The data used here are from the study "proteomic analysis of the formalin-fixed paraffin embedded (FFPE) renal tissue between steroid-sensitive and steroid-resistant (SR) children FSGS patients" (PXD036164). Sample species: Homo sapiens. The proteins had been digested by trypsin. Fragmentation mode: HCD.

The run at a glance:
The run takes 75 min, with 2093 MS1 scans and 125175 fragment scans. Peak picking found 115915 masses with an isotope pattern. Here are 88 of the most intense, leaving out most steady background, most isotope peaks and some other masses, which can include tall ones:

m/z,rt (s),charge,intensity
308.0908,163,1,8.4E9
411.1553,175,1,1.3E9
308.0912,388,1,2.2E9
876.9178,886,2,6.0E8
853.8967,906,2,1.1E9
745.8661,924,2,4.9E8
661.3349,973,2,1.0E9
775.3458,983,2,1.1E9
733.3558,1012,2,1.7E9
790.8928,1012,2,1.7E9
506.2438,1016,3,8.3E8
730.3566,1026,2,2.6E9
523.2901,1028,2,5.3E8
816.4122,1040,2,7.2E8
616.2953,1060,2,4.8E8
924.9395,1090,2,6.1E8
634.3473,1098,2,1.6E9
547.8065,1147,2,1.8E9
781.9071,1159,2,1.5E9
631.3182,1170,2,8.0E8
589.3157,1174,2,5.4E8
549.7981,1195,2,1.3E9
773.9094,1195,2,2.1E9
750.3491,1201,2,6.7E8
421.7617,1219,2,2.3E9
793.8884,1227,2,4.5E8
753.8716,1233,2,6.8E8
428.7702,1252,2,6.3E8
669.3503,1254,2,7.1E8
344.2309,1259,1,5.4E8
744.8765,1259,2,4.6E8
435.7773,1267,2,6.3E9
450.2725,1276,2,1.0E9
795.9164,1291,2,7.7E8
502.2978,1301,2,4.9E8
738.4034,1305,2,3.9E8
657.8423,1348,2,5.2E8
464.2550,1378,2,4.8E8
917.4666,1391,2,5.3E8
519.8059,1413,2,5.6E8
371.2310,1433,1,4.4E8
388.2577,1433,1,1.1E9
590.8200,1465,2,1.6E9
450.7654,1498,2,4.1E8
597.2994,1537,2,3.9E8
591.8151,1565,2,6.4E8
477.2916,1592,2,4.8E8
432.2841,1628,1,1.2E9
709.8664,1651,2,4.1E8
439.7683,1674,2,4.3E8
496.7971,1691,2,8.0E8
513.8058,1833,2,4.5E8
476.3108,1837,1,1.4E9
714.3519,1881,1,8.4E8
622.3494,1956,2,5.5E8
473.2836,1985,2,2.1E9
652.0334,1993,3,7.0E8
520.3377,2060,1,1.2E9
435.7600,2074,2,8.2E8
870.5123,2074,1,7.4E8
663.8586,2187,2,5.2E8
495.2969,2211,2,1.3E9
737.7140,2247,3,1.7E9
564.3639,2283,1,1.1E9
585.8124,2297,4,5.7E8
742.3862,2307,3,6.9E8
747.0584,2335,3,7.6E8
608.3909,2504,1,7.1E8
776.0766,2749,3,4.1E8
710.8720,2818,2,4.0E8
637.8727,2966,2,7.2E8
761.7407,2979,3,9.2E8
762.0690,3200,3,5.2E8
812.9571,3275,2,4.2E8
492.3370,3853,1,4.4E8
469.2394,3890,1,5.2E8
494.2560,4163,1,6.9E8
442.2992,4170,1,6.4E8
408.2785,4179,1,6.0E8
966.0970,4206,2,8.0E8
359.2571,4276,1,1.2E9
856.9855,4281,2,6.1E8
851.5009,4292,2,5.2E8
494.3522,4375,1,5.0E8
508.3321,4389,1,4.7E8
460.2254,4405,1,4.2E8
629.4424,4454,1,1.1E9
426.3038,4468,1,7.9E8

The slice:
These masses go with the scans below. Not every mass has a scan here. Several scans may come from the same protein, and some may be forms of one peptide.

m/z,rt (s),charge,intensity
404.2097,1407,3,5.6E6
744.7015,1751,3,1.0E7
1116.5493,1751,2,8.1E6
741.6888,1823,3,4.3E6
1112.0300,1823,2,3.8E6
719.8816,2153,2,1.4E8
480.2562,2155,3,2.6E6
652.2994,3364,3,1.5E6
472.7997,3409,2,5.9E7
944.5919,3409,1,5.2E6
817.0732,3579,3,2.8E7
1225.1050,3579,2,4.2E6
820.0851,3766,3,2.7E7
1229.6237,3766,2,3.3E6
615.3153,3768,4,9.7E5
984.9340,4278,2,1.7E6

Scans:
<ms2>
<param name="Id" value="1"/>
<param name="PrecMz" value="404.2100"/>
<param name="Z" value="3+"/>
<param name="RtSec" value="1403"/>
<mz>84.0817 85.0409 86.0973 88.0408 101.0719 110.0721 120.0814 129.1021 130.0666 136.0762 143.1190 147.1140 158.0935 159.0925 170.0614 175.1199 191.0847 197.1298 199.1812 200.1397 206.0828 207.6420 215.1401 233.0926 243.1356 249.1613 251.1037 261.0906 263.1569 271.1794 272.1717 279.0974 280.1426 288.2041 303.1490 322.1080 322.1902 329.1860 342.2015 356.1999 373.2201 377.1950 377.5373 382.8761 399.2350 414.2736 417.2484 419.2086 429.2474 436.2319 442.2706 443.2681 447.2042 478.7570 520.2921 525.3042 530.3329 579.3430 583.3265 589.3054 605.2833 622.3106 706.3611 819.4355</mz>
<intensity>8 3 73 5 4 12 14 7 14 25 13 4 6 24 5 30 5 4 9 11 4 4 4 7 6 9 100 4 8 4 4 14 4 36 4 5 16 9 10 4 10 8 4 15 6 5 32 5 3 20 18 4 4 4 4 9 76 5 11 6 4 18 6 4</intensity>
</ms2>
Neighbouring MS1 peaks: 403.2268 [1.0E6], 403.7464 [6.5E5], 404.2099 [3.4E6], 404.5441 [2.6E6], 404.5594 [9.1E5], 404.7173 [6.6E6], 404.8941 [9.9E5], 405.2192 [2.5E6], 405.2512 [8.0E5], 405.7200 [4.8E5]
Marked peaks:
- 175.12: y1
- 322.19: y2
- 436.23: y3
- 622.31: y4
- 200.14: b2
- 329.19: b3
- 442.27: b4
- 589.31: b5
- 158.09: y1-NH3
- 419.21: y3-NH3
- 605.28: y4-NH3
- 303.15: y4-NH3 2+
- 525.30: b5-CH4SO
- 414.27: a4
- 382.88: prec-CH4SO 3+
- 86.10: immonium L/I
- 120.08: immonium F
- 159.09: immonium W
Proposed peptide: GK(+14.02)ELM(+15.99)WNFR
Confidence in the match: 0.85
Runners-up: other, 0.15
Source protein: Acyl-coenzyme A synthetase ACSM2A, mitochondrial (ACSM2A, Q08AH3) (or a close relative)

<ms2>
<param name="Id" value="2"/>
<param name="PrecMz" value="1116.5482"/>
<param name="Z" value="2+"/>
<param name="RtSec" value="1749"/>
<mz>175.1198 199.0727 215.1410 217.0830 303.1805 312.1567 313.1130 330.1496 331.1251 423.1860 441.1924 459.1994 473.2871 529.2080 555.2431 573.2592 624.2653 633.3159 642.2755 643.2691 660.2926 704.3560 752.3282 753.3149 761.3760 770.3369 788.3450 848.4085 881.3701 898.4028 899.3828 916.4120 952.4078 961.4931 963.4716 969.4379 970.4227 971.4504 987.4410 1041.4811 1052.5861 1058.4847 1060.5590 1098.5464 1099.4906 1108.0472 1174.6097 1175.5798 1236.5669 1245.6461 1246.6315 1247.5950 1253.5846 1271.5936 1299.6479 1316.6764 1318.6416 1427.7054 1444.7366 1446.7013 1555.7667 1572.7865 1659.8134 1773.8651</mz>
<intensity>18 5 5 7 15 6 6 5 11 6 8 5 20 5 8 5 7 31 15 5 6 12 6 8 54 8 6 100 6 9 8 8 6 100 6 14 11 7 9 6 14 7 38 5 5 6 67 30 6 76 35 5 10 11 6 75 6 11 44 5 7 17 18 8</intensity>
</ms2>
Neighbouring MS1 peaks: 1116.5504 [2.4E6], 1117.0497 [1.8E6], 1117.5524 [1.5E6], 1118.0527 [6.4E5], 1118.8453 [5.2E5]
Marked peaks:
- 175.12: y1
- 303.18: y2
- 473.29: y4
- 633.32: y5
- 704.36: y6
- 761.38: y7
- 848.41: y8
- 961.49: y9
- 1060.56: y10
- 1174.61: y11
- 1245.65: y12
- 1316.68: y13
- 1444.74: y14
- 1572.79: y15
- 1659.81: y16
- 1773.87: y17
- 573.26: b5
- 660.29: b6
- 788.35: b7
- 916.41: b8
- 987.44: b9
- 1058.48: b10
- 1271.59: b12
- 1299.65: y13-NH3
- 1427.71: y14-NH3
- 1555.77: y15-NH3
- 312.16: b3-H2O
- 441.19: b4-H2O
- 555.24: b5-H2O
- 642.28: b6-H2O
- 643.27: b6-NH3
- 770.34: b7-H2O
- 898.40: b8-H2O
- 899.38: b8-NH3
- 969.44: b9-H2O
- 970.42: b9-NH3
- 1253.58: b12-H2O
- 215.14: a2
- 199.07: internal-SE-H2O
- 217.08: internal-SE
- 313.11: internal-SEN-H2O
- 331.13: internal-SEN
Proposed peptide: ELSENSQQAANVLSGAC(+57.02)GLQR
Confidence in the match: 0.98
Runners-up: none
Source protein: Acyl-coenzyme A synthetase ACSM2A, mitochondrial (ACSM2A, Q08AH3)

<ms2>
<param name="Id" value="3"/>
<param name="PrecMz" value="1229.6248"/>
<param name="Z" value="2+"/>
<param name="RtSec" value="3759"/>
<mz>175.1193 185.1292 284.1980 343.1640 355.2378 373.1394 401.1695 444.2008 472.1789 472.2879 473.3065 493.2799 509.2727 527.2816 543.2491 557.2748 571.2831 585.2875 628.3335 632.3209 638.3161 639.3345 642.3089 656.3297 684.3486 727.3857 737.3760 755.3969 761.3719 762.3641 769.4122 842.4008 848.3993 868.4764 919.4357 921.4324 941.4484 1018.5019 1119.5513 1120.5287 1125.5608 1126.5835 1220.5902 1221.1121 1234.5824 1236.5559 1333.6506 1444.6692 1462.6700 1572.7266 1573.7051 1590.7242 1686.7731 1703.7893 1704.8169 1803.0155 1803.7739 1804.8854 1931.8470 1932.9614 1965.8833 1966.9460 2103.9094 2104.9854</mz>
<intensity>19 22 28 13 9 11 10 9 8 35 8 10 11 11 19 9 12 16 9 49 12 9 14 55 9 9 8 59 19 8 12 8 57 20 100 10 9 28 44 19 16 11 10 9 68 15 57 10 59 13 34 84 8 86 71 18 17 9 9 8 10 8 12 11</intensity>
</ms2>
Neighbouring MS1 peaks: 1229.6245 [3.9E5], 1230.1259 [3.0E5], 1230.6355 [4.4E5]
Marked peaks:
- 175.12: y1
- 472.29: y4
- 632.32: y5
- 761.37: y6
- 848.40: y7
- 919.44: y8
- 1018.50: y9
- 1119.55: y10
- 1234.58: y11
- 1333.65: y12
- 1462.67: y13
- 1590.72: y14
- 185.13: b2
- 284.20: b3
- 355.24: b4
- 527.28: b6
- 656.33: b7
- 755.40: b8
- 868.48: b9
- 1444.67: y13-H2O
- 1572.73: y14-H2O
- 1573.71: y14-NH3
- 509.27: b6-H2O
- 638.32: b7-H2O
- 737.38: b8-H2O
- 628.33: a7
- 1220.59: prec-H2O 2+
- 1221.11: prec-NH3 2+
- 343.16: internal-VAGD
- 373.14: internal-AGDE
- 401.17: internal-GDEV
Proposed peptide: AIVAGDEVIQEVDTVASEC(+57.02)PSLR
Confidence in the match: 0.99
Runners-up: none
Source protein: Acyl-coenzyme A synthetase ACSM2A, mitochondrial (ACSM2A, Q08AH3) (or a close relative)

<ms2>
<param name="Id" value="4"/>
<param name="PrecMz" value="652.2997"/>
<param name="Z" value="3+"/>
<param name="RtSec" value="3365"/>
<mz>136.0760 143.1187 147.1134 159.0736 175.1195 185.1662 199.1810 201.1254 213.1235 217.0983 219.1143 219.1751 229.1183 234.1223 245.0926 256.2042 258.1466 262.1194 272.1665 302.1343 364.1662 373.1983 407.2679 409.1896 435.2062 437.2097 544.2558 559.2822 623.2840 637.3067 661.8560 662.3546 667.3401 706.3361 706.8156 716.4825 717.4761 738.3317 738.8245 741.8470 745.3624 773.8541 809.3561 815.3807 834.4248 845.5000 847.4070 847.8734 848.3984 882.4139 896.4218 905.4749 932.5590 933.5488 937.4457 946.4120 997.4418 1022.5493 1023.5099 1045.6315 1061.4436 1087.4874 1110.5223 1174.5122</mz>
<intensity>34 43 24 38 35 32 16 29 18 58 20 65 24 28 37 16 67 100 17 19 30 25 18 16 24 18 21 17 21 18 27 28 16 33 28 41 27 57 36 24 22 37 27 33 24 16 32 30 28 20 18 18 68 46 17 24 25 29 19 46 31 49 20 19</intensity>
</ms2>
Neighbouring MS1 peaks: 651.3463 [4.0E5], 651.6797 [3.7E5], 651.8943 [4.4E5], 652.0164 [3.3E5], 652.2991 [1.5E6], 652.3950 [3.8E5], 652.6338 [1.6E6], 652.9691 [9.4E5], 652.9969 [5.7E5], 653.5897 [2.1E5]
Marked peaks:
- 147.11: y1
- 437.21: y3
- 809.36: y6
- 946.41: y7
- 1061.44: y8
- 1174.51: y9
- 637.31: y10 2+
- 738.33: y12 2+
- 773.85: y13 2+
- 262.12: b2
- 409.19: b3
- 272.17: y2-H2O
- 882.41: y7-CH4SO
- 997.44: y8-CH4SO
- 1110.52: y9-CH4SO
- 706.34: y12-CH4SO 2+
- 741.85: y13-CH4SO 2+
- 245.09: b2-NH3
- 234.12: a2
- 302.13: internal-SDV
Proposed peptide: FNFASDVLDHWADM(+15.99)E(+14.02)K
Confidence in the match: 0.60
Runners-up: FNFASDVLDHWADM(+15.99)EK(+14.02), 0.20; FNFASDVLDHWAD(+14.02)M(+15.99)EK, 0.10
Same sequence; the site is what is uncertain.
Source protein: Acyl-coenzyme A synthetase ACSM2A, mitochondrial (ACSM2A, Q08AH3) (or a close relative)

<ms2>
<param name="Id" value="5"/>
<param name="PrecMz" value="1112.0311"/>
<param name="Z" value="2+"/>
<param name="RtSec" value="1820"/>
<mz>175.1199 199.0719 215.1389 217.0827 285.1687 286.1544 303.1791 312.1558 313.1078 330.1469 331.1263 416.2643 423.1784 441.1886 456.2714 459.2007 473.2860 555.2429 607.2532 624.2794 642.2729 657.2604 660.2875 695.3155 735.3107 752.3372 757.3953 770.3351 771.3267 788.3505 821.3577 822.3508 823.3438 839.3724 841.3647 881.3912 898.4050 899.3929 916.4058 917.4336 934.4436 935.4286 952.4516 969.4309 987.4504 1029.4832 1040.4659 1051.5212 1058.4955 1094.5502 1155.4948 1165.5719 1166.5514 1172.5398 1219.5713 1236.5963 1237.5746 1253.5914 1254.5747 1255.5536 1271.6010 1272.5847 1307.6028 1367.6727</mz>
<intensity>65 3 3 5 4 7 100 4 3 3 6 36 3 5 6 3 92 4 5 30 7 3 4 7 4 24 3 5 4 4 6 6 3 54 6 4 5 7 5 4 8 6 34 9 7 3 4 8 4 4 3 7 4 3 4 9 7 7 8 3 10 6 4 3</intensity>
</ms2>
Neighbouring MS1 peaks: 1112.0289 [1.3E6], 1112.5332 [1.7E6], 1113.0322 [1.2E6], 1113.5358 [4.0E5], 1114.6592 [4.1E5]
Relative to scan 2, this peptide measures about 9.03 Da lighter. Shared peaks include scan 2's b7, b8, b9, b10, b12, y1, y2 and y4. Shifted by that mass: scan 2's y5 to 624.28, y6 to 695.32, y7 to 752.34, y8 to 839.37, y9 to 952.45.
Marked peaks:
- 175.12: y1
- 303.18: y2
- 416.26: y3
- 473.29: y4
- 624.28: y5
- 695.32: y6
- 752.34: y7
- 839.37: y8
- 952.45: y9
- 1051.52: y10
- 1165.57: y11
- 1236.60: y12
- 459.20: b4
- 660.29: b6
- 788.35: b7
- 916.41: b8
- 987.45: b9
- 1058.50: b10
- 1172.54: b11
- 1271.60: b12
- 285.17: y2-H2O
- 286.15: y2-NH3
- 607.25: y5-NH3
- 735.31: y7-NH3
- 821.36: y8-H2O
- 822.35: y8-NH3
- 934.44: y9-H2O
- 935.43: y9-NH3
- 1219.57: y12-NH3
- 312.16: b3-H2O
- 555.24: b5-H2O
- 642.27: b6-H2O
- 770.34: b7-H2O
- 771.33: b7-NH3
- 898.41: b8-H2O
- 899.39: b8-NH3
- 969.43: b9-H2O
- 1040.47: b10-H2O
- 1155.49: b11-NH3
- 1253.59: b12-H2O
- 1254.57: b12-NH3
- 1367.67: b13-NH3
- 215.14: a2
- 199.07: internal-SE-H2O
- 217.08: internal-SE
- 331.13: internal-SEN
Proposed peptide: ELSENSQQAANVLSGAC(+47.98)GLQR
Confidence in the match: 0.90
Runners-up: none
Source protein: Acyl-coenzyme A synthetase ACSM2A, mitochondrial (ACSM2A, Q08AH3)

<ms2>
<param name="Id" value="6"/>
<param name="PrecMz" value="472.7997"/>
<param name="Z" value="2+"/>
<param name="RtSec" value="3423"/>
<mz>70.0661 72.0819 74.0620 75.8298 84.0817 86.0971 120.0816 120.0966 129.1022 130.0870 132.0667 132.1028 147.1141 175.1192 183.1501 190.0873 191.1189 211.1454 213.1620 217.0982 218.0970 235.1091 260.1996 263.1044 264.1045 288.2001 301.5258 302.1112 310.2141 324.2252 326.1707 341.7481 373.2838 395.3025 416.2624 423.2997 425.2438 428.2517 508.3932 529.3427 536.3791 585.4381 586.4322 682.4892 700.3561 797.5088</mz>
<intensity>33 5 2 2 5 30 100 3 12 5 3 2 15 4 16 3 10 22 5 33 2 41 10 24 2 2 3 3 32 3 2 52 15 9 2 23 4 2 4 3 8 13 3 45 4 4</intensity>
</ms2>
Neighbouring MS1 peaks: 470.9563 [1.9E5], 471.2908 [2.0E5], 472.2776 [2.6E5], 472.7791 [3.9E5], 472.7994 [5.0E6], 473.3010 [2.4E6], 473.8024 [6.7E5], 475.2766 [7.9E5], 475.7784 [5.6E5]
Marked peaks:
- 147.11: y1
- 260.20: y2
- 373.28: y3
- 585.44: y5
- 682.49: y6
- 341.75: y6 2+
- 797.51: y7
- 263.10: b2
- 129.10: y1-H2O
- 130.09: y1-NH3
- 235.11: a2
- 183.15: internal-PL-CO
- 211.15: internal-PL
- 213.16: internal-LV
- 310.21: internal-PLV
- 326.17: internal-DPL
- 423.30: internal-PLVI
- 425.24: internal-DPLV
- 70.07: immonium P
- 72.08: immonium V
- 84.08: immonium K-NH3
- 86.10: immonium L/I
- 120.08: immonium F
Proposed peptide: FDPLVILK
Confidence in the match: 0.99
Runners-up: none
Source protein: Acyl-coenzyme A synthetase ACSM2A, mitochondrial (ACSM2A, Q08AH3) (or a close relative)

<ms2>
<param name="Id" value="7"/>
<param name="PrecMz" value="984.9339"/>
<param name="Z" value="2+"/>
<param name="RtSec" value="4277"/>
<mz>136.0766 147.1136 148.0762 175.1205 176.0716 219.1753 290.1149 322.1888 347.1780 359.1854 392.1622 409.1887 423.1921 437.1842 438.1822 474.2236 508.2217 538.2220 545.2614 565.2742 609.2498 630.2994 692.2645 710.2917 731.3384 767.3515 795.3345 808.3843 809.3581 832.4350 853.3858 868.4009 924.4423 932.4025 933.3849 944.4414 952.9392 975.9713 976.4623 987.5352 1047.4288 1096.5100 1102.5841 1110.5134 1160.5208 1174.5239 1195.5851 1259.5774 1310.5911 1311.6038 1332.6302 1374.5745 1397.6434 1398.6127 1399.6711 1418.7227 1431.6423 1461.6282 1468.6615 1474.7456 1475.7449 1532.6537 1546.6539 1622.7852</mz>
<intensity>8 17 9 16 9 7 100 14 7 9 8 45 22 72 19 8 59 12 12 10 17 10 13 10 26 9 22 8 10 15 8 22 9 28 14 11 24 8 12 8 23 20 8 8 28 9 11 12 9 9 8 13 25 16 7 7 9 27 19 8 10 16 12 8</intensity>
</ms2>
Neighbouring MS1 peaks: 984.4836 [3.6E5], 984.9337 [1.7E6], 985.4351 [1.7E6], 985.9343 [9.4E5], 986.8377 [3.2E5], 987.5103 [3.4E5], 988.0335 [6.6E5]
Marked peaks:
- 147.11: y1
- 423.19: y3
- 538.22: y4
- 609.25: y5
- 795.33: y6
- 932.40: y7
- 1047.43: y8
- 1160.52: y9
- 1259.58: y10
- 630.30: y10 2+
- 1374.57: y11
- 1461.63: y12
- 1532.65: y13
- 176.07: b1
- 290.11: b2
- 437.18: b3
- 508.22: b4
- 710.29: b6
- 809.36: b7
- 1174.52: b10
- 1431.64: b12
- 1546.65: b13
- 474.22: y4-CH4SO
- 545.26: y5-CH4SO
- 731.34: y6-CH4SO
- 868.40: y7-CH4SO
- 1096.51: y9-CH4SO
- 1195.59: y10-CH4SO
- 1397.64: y12-CH4SO
- 692.26: b6-H2O
- 148.08: a1
- 409.19: a3
Proposed peptide: (+27.99)-FNFASDVLDHWADM(+15.99)EK
Confidence in the match: 0.90
Runners-up: none
Source protein: Acyl-coenzyme A synthetase ACSM2A, mitochondrial (ACSM2A, Q08AH3) (or a close relative)

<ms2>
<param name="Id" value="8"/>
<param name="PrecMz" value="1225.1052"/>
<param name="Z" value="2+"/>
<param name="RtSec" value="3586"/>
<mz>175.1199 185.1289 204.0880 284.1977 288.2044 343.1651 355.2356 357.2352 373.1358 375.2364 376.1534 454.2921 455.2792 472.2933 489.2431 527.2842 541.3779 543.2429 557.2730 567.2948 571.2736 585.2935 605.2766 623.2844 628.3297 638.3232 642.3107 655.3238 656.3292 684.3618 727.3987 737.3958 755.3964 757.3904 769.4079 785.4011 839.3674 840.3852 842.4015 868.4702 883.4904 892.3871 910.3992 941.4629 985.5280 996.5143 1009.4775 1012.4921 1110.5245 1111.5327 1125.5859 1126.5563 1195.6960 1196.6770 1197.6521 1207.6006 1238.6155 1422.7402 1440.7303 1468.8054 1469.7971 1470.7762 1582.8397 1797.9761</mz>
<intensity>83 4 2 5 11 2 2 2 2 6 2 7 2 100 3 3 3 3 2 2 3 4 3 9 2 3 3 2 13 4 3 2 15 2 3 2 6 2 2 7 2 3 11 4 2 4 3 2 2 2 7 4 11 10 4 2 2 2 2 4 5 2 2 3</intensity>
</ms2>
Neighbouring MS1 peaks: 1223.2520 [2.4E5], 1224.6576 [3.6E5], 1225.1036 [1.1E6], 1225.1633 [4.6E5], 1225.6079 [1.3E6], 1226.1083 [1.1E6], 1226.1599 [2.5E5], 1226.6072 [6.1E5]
Compared with scan 3, the neutral mass is about 9.04 Da lighter. The peaks in common include that scan's b2, b3, b4, b6, b7, b8, y1 and y4. Moved by the same mass: that scan's y5 to 623.28, y7 to 839.37, y8 to 910.40, y10 to 1110.52.
Marked peaks:
- 175.12: y1
- 288.20: y2
- 375.24: y3
- 472.29: y4
- 623.28: y5
- 839.37: y7
- 910.40: y8
- 1110.52: y10
- 185.13: b2
- 284.20: b3
- 355.24: b4
- 527.28: b6
- 656.33: b7
- 755.40: b8
- 1125.59: b11
- 1440.73: b14
- 605.28: y5-H2O
- 892.39: y8-H2O
- 638.32: b7-H2O
- 628.33: a7
- 727.40: a8
- 343.17: internal-VAGD
- 373.14: internal-AGDE
- 1111.53: y10 isotope
Proposed peptide: AIVAGDEVIQEVDTVASEC(+47.98)PSLR
Confidence in the match: 0.90
Runners-up: none
Source protein: Acyl-coenzyme A synthetase ACSM2A, mitochondrial (ACSM2A, Q08AH3) (or a close relative)

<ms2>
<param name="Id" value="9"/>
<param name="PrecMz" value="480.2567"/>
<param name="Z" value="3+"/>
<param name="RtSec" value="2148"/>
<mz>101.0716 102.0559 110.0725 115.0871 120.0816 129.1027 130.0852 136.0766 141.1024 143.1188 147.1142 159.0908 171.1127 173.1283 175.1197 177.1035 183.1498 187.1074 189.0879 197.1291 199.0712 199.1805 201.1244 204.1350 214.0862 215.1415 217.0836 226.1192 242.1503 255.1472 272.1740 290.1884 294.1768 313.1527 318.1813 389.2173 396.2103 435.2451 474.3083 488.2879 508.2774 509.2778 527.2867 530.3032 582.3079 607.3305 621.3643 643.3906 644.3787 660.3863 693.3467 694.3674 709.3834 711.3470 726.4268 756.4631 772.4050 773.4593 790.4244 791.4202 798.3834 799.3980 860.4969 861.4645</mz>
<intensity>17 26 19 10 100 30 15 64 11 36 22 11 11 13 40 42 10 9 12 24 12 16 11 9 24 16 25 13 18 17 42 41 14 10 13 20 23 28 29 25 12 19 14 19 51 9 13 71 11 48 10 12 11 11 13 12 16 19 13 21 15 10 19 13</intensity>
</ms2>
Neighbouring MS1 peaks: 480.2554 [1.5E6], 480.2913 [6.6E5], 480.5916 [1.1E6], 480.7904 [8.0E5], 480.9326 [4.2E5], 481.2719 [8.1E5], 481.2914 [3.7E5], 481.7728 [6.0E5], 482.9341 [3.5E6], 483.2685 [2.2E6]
Marked peaks:
- 175.12: y1
- 272.17: y2
- 582.31: y4
- 711.35: y5
- 798.38: y6
- 527.29: b5
- 255.15: y2-NH3
- 693.35: y5-H2O
- 509.28: b5-H2O
- 183.15: a2
- 313.15: internal-PQS
- 101.07: immonium Q
- 102.06: immonium E
- 120.08: immonium F
- 136.08: immonium Y
Proposed peptide: IPQSTLSEFYPR isolated at M+1
Confidence in the match: 0.90
Runners-up: none
Source protein: V-type proton ATPase subunit B, brain isoform (ATP6V1B2, P21281)

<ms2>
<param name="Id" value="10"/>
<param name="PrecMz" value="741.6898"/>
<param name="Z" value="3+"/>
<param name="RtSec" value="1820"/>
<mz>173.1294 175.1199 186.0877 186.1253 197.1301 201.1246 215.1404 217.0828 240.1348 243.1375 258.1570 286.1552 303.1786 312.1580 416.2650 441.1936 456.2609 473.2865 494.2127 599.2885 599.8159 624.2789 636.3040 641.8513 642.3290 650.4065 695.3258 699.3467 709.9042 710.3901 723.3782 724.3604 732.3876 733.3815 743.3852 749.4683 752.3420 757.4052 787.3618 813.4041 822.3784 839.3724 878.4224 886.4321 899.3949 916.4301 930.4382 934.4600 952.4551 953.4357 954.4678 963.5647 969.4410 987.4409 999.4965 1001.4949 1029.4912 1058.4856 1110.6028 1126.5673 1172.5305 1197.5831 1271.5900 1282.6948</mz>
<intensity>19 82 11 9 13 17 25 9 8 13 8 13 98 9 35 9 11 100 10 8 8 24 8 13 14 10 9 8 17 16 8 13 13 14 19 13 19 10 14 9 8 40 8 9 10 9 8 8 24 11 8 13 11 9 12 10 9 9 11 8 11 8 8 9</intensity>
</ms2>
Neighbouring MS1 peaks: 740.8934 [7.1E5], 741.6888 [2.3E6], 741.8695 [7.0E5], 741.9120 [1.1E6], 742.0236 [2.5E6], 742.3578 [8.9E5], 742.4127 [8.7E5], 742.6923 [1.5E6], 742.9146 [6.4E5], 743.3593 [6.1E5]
The same neutral mass as scan 5, in a different charge state and at about the same time. Recurring here: that scan's y2, y3, y4, y5, y6, y7, y8 and y9.
Marked peaks:
- 175.12: y1
- 303.18: y2
- 416.27: y3
- 473.29: y4
- 624.28: y5
- 695.33: y6
- 752.34: y7
- 839.37: y8
- 952.46: y9
- 243.14: b2
- 987.44: b9
- 1058.49: b10
- 1172.53: b11
- 1271.59: b12
- 286.16: y2-NH3
- 456.26: y4-NH3
- 934.46: y9-H2O
- 312.16: b3-H2O
- 441.19: b4-H2O
- 899.39: b8-NH3
- 969.44: b9-H2O
- 215.14: a2
- 173.13: internal-LS-CO
- 186.09: internal-AN
- 201.12: internal-LS
- 217.08: internal-SE
Proposed peptide: ELSENSQQAANVLSGAC(+47.98)GLQR
Confidence in the match: 0.90
Runners-up: none
Source protein: Acyl-coenzyme A synthetase ACSM2A, mitochondrial (ACSM2A, Q08AH3)

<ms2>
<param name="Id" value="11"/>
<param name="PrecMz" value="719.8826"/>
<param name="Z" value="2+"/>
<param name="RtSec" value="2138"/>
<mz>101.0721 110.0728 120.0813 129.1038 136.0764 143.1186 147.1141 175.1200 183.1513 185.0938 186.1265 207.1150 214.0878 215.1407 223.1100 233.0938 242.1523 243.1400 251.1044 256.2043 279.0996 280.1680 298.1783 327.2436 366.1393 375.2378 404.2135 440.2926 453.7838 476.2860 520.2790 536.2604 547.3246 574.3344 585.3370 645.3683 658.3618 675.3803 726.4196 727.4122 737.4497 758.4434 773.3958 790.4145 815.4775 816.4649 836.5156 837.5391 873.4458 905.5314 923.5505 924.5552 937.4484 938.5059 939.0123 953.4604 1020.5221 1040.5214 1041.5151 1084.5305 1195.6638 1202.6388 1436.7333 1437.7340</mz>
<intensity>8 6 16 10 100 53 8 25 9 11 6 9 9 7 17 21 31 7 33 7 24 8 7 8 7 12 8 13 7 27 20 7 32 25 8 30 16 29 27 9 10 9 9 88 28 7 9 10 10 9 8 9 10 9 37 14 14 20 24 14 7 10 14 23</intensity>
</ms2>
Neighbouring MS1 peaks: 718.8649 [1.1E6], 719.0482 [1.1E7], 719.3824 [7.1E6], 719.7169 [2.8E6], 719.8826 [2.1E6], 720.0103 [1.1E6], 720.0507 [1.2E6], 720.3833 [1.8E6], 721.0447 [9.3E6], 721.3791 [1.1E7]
Marked peaks:
- 147.11: y1
- 790.41: y7
- 937.45: y8
- 1084.53: y9
- 242.15: b3
- 129.10: y1-H2O
- 726.42: y7-CH4SO
- 773.40: y7-NH3
- 1020.52: y9-CH4SO
- 101.07: a2
- 120.08: immonium F
Proposed peptide: AGLIFM(+15.99)PGTIQM(+15.99)K
Confidence in the match: 0.90
Runners-up: none
Source protein: Acyl-coenzyme A synthetase ACSM2A, mitochondrial (ACSM2A, Q08AH3) (or a close relative)

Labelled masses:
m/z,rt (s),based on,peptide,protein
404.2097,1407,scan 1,GK(+14.02)ELM(+15.99)WNFR,ACSM2A (or a close relative)
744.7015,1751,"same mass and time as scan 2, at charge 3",ELSENSQQAANVLSGAC(+57.02)GLQR,ACSM2A
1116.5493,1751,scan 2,ELSENSQQAANVLSGAC(+57.02)GLQR,ACSM2A
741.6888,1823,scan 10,ELSENSQQAANVLSGAC(+47.98)GLQR,ACSM2A
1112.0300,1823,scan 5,ELSENSQQAANVLSGAC(+47.98)GLQR,ACSM2A
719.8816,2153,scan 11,AGLIFM(+15.99)PGTIQM(+15.99)K,ACSM2A (or a close relative)
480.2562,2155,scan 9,IPQSTLSEFYPR isolated at M+1,ATP6V1B2
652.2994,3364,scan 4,FNFASDVLDHWADM(+15.99)E(+14.02)K (site uncertain),ACSM2A (or a close relative)
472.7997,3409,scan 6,FDPLVILK,ACSM2A (or a close relative)
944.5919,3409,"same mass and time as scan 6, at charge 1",FDPLVILK,ACSM2A (or a close relative)
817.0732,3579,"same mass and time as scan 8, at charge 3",AIVAGDEVIQEVDTVASEC(+47.98)PSLR,ACSM2A (or a close relative)
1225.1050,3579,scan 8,AIVAGDEVIQEVDTVASEC(+47.98)PSLR,ACSM2A (or a close relative)
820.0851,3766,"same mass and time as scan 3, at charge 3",AIVAGDEVIQEVDTVASEC(+57.02)PSLR,ACSM2A (or a close relative)
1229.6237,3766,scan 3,AIVAGDEVIQEVDTVASEC(+57.02)PSLR,ACSM2A (or a close relative)
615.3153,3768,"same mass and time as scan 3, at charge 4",AIVAGDEVIQEVDTVASEC(+57.02)PSLR,ACSM2A (or a close relative)
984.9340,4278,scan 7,(+27.99)-FNFASDVLDHWADM(+15.99)EK,ACSM2A (or a close relative)

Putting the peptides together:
- Scans 1, 2, 3, 4, 5, 6, 7, 8, 10 and 11: 6 peptides of Acyl-coenzyme A synthetase ACSM2A, mitochondrial (ACSM2A, Q08AH3). These scans cover residues 44-59, 76-105, 129-141, 156-178 and 291-298 of its 577 residues. 5 of the peptides could also come from a close relative.